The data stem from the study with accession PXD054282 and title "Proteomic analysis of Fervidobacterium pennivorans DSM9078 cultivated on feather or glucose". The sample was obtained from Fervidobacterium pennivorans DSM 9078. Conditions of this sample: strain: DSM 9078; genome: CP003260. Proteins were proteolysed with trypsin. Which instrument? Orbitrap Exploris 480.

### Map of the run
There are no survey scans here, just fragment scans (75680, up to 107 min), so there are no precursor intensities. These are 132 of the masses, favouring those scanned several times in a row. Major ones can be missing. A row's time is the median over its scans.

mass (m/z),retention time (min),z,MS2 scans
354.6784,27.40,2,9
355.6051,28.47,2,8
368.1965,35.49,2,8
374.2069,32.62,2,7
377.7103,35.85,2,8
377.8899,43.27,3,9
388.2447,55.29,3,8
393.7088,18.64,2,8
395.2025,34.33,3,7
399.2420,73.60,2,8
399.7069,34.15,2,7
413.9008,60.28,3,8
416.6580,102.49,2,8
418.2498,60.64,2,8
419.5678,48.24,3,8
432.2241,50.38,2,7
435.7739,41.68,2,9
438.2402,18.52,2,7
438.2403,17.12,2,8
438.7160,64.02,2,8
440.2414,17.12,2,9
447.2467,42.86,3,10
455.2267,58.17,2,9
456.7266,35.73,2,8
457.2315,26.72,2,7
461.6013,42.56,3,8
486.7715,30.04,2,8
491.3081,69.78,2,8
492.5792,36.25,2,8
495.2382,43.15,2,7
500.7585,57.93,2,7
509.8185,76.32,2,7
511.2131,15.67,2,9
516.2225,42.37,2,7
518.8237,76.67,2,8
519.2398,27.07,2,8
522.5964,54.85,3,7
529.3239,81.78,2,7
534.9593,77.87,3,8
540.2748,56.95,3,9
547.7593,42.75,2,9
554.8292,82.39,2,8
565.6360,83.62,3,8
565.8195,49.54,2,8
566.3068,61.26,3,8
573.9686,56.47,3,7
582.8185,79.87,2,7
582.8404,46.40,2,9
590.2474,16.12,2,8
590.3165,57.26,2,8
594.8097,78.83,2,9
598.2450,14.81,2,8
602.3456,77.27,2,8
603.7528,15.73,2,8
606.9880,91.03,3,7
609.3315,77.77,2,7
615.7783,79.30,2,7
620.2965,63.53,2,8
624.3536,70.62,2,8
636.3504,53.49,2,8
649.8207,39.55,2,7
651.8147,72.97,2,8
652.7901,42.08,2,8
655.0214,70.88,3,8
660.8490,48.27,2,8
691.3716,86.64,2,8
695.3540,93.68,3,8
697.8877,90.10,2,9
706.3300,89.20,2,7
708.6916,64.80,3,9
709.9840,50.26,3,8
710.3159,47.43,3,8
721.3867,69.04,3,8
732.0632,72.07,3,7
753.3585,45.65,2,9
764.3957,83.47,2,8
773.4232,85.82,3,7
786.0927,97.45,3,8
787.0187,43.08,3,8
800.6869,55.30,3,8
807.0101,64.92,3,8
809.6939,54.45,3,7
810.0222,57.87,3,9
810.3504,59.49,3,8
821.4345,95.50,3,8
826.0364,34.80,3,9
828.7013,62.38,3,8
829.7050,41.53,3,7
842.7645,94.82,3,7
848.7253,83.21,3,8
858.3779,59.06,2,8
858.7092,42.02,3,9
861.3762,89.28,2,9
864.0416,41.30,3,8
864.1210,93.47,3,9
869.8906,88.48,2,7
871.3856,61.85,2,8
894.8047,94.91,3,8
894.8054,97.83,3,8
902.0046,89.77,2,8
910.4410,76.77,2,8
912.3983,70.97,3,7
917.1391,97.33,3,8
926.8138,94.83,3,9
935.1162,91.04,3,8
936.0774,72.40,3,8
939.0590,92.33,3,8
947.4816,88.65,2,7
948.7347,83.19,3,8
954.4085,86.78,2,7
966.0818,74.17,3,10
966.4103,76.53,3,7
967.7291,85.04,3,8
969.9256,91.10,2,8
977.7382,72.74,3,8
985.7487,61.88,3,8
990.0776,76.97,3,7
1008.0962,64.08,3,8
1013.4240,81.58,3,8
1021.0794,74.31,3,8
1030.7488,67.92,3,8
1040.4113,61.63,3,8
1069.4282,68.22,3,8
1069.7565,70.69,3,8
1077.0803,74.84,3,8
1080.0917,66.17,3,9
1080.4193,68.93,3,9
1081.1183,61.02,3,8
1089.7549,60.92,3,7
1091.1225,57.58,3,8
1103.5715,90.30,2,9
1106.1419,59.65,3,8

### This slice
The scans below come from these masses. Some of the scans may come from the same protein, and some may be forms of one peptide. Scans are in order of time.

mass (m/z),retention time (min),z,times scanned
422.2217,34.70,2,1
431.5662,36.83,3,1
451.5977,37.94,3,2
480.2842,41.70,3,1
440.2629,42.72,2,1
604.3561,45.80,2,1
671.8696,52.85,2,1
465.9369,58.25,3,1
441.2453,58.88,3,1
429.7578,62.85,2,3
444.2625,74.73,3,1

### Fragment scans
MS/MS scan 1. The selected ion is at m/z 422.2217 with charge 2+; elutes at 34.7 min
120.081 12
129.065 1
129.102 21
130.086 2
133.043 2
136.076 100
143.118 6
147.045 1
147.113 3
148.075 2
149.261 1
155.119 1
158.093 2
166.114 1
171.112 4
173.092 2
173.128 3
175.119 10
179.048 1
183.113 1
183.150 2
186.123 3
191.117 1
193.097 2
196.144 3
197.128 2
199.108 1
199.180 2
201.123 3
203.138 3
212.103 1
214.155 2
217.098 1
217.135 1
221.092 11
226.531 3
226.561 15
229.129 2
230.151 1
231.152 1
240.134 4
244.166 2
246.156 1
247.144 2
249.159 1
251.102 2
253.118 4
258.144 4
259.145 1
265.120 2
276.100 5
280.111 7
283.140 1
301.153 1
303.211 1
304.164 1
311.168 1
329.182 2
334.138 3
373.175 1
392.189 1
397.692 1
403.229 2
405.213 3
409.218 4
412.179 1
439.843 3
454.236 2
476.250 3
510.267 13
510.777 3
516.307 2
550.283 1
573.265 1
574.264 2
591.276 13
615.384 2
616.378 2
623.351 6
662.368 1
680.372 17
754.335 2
Match: YGLTYAR, firm
Protein: ATPase with chaperone activity, ATP-binding subunit (Ferpe_0424, H9UAM1)
Ions assigned:
- y1 +R, 175.119
- y2 +A, 246.156
- y3 +Y, 409.218
- y4 +T, 510.267
- y5 +L, 623.351
- y6 +G, 680.372
- b2 +YG, 221.092
- y1-NH3, 158.093
- y2-NH3, 229.129
- y3-NH3, 392.189
- y6-H2O, 662.368
- a2, 193.097
- internal GL-CO, 143.118
- internal GL, 171.112
- internal TY, 265.120
- immonium Y, 136.076

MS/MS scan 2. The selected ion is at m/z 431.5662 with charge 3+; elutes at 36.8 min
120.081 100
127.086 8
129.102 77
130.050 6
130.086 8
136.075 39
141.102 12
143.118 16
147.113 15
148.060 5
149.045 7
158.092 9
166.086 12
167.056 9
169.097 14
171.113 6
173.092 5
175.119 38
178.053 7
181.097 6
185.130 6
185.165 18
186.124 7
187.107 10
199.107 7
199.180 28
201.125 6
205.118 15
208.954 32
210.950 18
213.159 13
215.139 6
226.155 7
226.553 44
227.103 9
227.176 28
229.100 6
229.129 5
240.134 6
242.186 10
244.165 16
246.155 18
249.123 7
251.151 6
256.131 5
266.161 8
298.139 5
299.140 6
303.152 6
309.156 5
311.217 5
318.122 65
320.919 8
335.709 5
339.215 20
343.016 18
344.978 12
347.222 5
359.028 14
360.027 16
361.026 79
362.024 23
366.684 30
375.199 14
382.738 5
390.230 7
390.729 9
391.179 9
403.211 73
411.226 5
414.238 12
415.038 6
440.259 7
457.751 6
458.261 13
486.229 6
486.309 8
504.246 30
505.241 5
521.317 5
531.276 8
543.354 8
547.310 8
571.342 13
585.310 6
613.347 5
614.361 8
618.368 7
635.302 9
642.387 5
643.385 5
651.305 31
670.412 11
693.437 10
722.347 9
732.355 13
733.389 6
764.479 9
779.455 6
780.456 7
Match: KVTEIAFEEAR, firm
Protein: ATPase with chaperone activity, ATP-binding subunit (Ferpe_0424, H9UAM1)
Ions assigned:
- y1 +R, 175.119
- y2 +A, 246.155
- y3 +E, 375.199
- y4 +E, 504.246
- y5 +F, 651.305
- y6 +A, 722.347
- b4, 458.261
- b5 +I, 571.342
- b6 +A, 642.387
- y1-NH3, 158.092
- y2-NH3, 229.129
- y4-H2O, 486.229
- b4-H2O, 440.259
- a5, 543.354
- immonium F, 120.081

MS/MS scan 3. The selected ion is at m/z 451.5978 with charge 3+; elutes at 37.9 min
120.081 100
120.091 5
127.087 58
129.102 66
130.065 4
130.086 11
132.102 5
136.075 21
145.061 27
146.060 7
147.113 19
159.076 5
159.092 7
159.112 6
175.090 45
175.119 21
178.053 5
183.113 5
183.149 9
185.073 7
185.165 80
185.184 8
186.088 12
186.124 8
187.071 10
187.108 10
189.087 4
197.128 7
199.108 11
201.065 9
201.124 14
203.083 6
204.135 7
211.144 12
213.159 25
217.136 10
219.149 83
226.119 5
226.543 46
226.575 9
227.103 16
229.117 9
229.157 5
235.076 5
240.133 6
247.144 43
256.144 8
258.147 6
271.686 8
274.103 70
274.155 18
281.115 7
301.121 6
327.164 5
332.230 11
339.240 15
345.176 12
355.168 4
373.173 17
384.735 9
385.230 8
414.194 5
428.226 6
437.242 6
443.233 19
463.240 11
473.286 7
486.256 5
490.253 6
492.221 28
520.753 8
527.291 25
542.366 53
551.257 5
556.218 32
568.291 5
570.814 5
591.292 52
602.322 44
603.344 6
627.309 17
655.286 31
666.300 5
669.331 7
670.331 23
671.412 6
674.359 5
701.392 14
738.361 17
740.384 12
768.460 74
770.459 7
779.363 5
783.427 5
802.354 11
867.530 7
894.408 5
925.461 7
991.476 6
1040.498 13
Match: IVSGEVPEPLKGK, firm
Protein: ATPase with chaperone activity, ATP-binding subunit (Ferpe_0424, H9UAM1)
Ions assigned:
- y1 +K, 147.113
- y2 +G, 204.135
- y3 +K, 332.230
- y5 +PL, 542.366
- y5++, 271.686
- y6 +E, 671.412
- y7 +P, 768.460
- y7++, 384.735
- y8 +V, 867.530
- y10++ +GE, 527.291
- y11++ +S, 570.814
- b2 +IV, 213.159
- b5 +SGE, 486.256
- y1-H2O, 129.102
- y1-NH3, 130.086
- y2-H2O, 186.124
- y2-NH3, 187.108
- a2, 185.165
- internal SGE, 274.103
- internal PLK, 339.240
- internal VSGE, 373.173
- internal PEPL, 437.242

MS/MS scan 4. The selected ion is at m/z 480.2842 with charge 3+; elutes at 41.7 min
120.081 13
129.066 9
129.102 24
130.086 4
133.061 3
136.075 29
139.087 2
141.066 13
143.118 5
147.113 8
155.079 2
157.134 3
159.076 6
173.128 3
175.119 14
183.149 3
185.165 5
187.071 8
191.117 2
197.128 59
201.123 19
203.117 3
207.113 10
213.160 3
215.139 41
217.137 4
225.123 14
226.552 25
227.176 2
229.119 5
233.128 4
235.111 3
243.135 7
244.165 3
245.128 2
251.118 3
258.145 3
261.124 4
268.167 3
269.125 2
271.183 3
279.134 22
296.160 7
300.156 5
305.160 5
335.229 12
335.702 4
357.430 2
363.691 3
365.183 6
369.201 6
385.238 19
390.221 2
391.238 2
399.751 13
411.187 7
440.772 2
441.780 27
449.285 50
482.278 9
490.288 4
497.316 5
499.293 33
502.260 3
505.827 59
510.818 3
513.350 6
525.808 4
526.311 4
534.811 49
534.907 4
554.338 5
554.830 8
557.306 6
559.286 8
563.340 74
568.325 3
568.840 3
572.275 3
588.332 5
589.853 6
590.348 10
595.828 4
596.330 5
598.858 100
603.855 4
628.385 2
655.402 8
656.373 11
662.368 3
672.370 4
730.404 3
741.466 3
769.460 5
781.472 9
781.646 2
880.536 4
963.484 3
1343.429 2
Match: ELADIVERPIRK, firm
Protein: Integral membrane protein (Ferpe_0395, H9UAJ2)
Ions assigned:
- y1 +K, 147.113
- y4 +PIR, 513.350
- y5++ +R, 335.229
- y6++ +E, 399.751
- y7++ +V, 449.285
- y8++ +I, 505.827
- y9++ +D, 563.340
- y10++ +A, 598.858
- y11++ +L, 655.402
- b2 +EL, 243.135
- y1-H2O, 129.102
- y1-NH3, 130.086
- y6-NH3, 781.472
- y6-NH3++, 391.238
- y7-NH3, 880.536
- y7-NH3++, 440.772
- y8-NH3++, 497.316
- y9-H2O++, 554.338
- y9-NH3++, 554.830
- y10-H2O++, 589.853
- y10-NH3++, 590.348
- b2-H2O, 225.123
- b3-H2O, 296.160
- b4-H2O, 411.187
- a2, 215.139
- internal AD-CO, 159.076
- internal IV-CO, 185.165
- internal AD, 187.071
- internal DI-CO, 201.123
- internal IV, 213.160
- internal DI, 229.119
- internal LAD, 300.156
Another precursor seems to contribute: RGETIVIIGPSGGGK (3+, m/z 480.94): y6 502.260, b5 557.306, y7 559.286, b6 656.373, y8 672.370, b7 769.460

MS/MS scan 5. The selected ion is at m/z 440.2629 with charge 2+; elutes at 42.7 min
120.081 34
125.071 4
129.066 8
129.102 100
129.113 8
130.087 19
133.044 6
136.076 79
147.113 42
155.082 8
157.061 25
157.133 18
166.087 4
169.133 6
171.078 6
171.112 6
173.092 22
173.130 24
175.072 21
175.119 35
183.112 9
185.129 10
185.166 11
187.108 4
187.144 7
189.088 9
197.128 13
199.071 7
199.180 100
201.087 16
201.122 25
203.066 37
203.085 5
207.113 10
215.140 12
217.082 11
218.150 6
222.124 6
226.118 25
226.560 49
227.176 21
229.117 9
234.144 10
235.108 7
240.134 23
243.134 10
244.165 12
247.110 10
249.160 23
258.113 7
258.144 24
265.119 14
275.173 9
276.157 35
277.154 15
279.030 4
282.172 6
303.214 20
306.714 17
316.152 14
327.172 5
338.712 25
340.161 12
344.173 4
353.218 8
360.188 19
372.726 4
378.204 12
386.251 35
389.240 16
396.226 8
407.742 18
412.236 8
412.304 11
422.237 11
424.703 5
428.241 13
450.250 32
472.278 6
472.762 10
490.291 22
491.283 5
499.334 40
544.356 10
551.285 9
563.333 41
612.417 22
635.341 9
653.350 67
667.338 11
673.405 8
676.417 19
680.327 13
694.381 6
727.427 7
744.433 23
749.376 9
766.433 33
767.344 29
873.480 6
Match: none found

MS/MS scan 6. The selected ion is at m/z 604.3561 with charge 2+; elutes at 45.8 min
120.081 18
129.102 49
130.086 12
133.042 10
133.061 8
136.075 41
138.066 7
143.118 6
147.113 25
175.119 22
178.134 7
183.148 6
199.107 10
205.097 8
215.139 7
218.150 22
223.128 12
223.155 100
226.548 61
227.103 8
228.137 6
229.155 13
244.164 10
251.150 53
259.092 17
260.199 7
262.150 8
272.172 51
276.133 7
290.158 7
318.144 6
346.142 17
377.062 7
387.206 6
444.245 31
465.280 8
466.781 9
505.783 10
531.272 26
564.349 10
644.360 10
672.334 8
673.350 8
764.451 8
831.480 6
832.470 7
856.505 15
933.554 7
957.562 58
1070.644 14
Match: HITLVLSPEAK, firm
Protein: ATPase with chaperone activity, ATP-binding subunit (Ferpe_0424, H9UAM1)
Ions assigned:
- y1 +K, 147.113
- y2 +A, 218.150
- y4 +PE, 444.245
- y5 +S, 531.272
- y6 +L, 644.360
- y8 +LV, 856.505
- y9 +T, 957.562
- y10 +I, 1070.644
- b2 +HI, 251.150
- b4 +TL, 465.280
- b5 +V, 564.349
- y1-H2O, 129.102
- y1-NH3, 130.086
- a2, 223.155
- internal PE-CO, 199.107
- internal IT, 215.139
- internal PE, 227.103

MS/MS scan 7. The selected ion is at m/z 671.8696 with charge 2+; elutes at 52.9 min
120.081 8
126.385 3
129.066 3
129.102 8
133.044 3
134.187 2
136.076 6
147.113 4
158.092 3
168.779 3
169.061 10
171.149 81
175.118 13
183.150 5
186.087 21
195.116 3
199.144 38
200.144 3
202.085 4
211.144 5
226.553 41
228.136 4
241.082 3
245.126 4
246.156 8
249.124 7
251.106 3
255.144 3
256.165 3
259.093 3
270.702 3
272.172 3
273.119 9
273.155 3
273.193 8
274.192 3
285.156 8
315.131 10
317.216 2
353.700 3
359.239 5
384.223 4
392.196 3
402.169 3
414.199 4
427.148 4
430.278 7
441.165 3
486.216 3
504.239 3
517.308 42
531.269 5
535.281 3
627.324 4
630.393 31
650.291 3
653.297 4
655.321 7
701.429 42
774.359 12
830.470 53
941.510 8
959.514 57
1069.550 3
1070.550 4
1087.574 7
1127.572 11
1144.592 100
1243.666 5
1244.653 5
Match: VVGQEEAISAIAR, firm
Protein: ATPase with chaperone activity, ATP-binding subunit (Ferpe_0424, H9UAM1)
Ions assigned:
- y1 +R, 175.118
- y2 +A, 246.156
- y3 +I, 359.239
- y4 +A, 430.278
- y5 +S, 517.308
- y6 +I, 630.393
- y7 +A, 701.429
- y8 +E, 830.470
- y9 +E, 959.514
- y10 +Q, 1087.574
- y11 +G, 1144.592
- y12 +V, 1243.666
- b2 +VV, 199.144
- b3 +G, 256.165
- b4 +Q, 384.223
- y1-NH3, 158.092
- y9-H2O, 941.510
- y10-NH3, 1070.550
- y10-H2O++, 535.281
- y11-NH3, 1127.572
- a2, 171.149
- internal GQ, 186.087
- internal EE-H2O, 241.082
- internal EE, 259.093
- internal VGQ, 285.156
- internal GQE, 315.131
- internal VGQE, 414.199

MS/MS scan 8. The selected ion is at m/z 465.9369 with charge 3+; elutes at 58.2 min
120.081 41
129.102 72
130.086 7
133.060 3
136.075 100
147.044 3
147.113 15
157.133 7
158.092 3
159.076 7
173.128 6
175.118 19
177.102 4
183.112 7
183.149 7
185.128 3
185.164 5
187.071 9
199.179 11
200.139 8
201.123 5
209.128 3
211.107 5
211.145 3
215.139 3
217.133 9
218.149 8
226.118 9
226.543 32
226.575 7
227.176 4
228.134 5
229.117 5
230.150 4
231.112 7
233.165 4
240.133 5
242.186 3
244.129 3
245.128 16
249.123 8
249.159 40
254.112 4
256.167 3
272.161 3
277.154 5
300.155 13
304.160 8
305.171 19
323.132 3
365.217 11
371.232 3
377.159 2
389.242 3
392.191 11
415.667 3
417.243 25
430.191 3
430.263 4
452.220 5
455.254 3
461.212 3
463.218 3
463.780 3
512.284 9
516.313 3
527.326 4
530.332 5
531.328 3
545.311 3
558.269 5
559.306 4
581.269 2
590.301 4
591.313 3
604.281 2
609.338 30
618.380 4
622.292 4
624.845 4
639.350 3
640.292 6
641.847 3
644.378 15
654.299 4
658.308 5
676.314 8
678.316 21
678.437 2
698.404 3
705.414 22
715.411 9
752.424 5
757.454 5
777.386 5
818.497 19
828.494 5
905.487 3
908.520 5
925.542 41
Match: LNDKPLANILER, firm
Protein: ATPase with chaperone activity, ATP-binding subunit (Ferpe_0424, H9UAM1)
Ions assigned:
- y1 +R, 175.118
- y2 +E, 304.160
- y3 +L, 417.243
- y3++, 209.128
- y4 +I, 530.332
- y5 +N, 644.378
- y6 +A, 715.411
- y7 +L, 828.494
- y8 +P, 925.542
- y9++ +K, 527.326
- y11++ +ND, 641.847
- b2 +LN, 228.134
- b7, 752.424
- y1-NH3, 158.092
- y8-NH3, 908.520
- b2-NH3, 211.107
- a2, 200.139
- precursor++, 698.404

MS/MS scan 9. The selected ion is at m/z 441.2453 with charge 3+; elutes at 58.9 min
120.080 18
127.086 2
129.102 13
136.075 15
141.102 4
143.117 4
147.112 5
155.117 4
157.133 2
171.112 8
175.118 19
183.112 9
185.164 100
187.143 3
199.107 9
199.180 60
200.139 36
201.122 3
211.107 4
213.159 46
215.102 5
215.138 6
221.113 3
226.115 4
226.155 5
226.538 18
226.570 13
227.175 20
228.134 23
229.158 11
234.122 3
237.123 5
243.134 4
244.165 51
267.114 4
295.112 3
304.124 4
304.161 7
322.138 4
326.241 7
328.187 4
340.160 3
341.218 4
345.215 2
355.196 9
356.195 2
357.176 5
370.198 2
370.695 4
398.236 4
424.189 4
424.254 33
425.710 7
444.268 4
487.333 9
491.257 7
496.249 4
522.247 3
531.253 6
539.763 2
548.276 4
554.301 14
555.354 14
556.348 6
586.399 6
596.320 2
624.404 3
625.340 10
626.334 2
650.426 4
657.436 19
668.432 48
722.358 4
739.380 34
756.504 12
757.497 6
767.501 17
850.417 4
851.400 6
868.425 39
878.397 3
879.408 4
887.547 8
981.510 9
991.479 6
Match: LLNLENALHER, firm
Protein: ATPase with chaperone activity, ATP-binding subunit (Ferpe_0424, H9UAM1)
Ions assigned:
- y1 +R, 175.118
- y2 +E, 304.161
- y3++ +H, 221.113
- y4 +L, 554.301
- y5 +A, 625.340
- y6 +N, 739.380
- y6++, 370.198
- y7 +E, 868.425
- y8 +L, 981.510
- y8++, 491.257
- y9++ +N, 548.276
- b2 +LL, 227.175
- b3 +N, 341.218
- y3-NH3, 424.189
- y6-NH3, 722.358
- y7-H2O, 850.417
- y7-NH3, 851.400
- y7-H2O++, 425.710
- y9-NH3++, 539.763
- a2, 199.180
- internal NLE, 357.176

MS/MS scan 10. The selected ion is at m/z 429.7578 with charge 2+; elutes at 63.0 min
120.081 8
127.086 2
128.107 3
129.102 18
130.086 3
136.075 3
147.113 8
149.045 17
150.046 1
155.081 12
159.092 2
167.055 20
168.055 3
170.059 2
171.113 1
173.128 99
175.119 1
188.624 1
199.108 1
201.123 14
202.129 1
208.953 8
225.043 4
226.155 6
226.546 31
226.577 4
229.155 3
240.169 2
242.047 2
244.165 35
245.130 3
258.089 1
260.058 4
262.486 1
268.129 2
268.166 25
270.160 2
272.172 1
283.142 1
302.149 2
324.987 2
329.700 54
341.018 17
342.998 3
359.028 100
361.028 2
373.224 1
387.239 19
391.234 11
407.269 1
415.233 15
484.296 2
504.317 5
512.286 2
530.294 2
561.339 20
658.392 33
Match: SLPGLFPK, firm
Protein: Permease (Ferpe_1904, H9UEL0)
Ions assigned:
- y1 +K, 147.113
- y2 +P, 244.165
- y3 +F, 391.234
- y4 +L, 504.317
- y5 +G, 561.339
- y6 +P, 658.392
- y6++, 329.700
- b2 +SL, 201.123
- y1-H2O, 129.102
- y1-NH3, 130.086
- y2-H2O, 226.155
- y3-H2O, 373.224
- a2, 173.128
- internal PG-CO, 127.086
- internal PG, 155.081
- internal GL, 171.113
- internal FP, 245.130
- internal LPG, 268.166
- internal PGLF, 415.233
- internal PGLFP, 512.286
- immonium F, 120.081

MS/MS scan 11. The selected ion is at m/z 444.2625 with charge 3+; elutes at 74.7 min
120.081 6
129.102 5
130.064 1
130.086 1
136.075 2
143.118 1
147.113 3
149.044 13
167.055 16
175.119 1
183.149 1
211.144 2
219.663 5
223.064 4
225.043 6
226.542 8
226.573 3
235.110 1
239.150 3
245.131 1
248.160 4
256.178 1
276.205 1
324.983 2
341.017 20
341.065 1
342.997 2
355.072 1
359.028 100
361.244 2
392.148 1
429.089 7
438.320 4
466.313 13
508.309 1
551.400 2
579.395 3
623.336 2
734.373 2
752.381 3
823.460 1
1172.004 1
Match: VRPLIEDFLTK, firm
Protein: Permease (Ferpe_1904, H9UEL0)
Ions assigned:
- y1 +K, 147.113
- y2 +T, 248.160
- y3 +L, 361.244
- y4 +F, 508.309
- y5 +D, 623.336
- y6 +E, 752.381
- b2 +VR, 256.178
- b4 +PL, 466.313
- b5 +I, 579.395
- b7 +ED, 823.460
- y1-H2O, 129.102
- y1-NH3, 130.086
- y6-H2O, 734.373
- b2-NH3, 239.150
- b2-NH3++, 120.081
- a4, 438.320
- a5, 551.400

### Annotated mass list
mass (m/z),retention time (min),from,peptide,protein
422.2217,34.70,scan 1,YGLTYAR,"ATPase with chaperone activity, ATP-binding subunit (H9UAM1)"
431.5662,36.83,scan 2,KVTEIAFEEAR,"ATPase with chaperone activity, ATP-binding subunit (H9UAM1)"
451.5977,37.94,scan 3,IVSGEVPEPLKGK,"ATPase with chaperone activity, ATP-binding subunit (H9UAM1)"
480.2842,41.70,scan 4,ELADIVERPIRK,Integral membrane protein (H9UAJ2)
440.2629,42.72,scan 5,unknown,-
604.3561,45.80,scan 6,HITLVLSPEAK,"ATPase with chaperone activity, ATP-binding subunit (H9UAM1)"
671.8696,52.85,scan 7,VVGQEEAISAIAR,"ATPase with chaperone activity, ATP-binding subunit (H9UAM1)"
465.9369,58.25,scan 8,LNDKPLANILER,"ATPase with chaperone activity, ATP-binding subunit (H9UAM1)"
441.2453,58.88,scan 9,LLNLENALHER,"ATPase with chaperone activity, ATP-binding subunit (H9UAM1)"
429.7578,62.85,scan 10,SLPGLFPK,Permease (H9UEL0)
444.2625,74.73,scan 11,VRPLIEDFLTK,Permease (H9UEL0)

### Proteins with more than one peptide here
- Scans 1, 2, 3, 6, 7, 8 and 9: 7 peptides of ATPase with chaperone activity, ATP-binding subunit (Ferpe_0424, H9UAM1). These scans cover residues 40-58, 86-96, 232-244, 506-529 and 747-757 of its 828 residues.
- Scans 10 and 11: 2 peptides of Permease (Ferpe_1904, H9UEL0). These scans cover residues 171-178 and 180-190 of its 338 residues.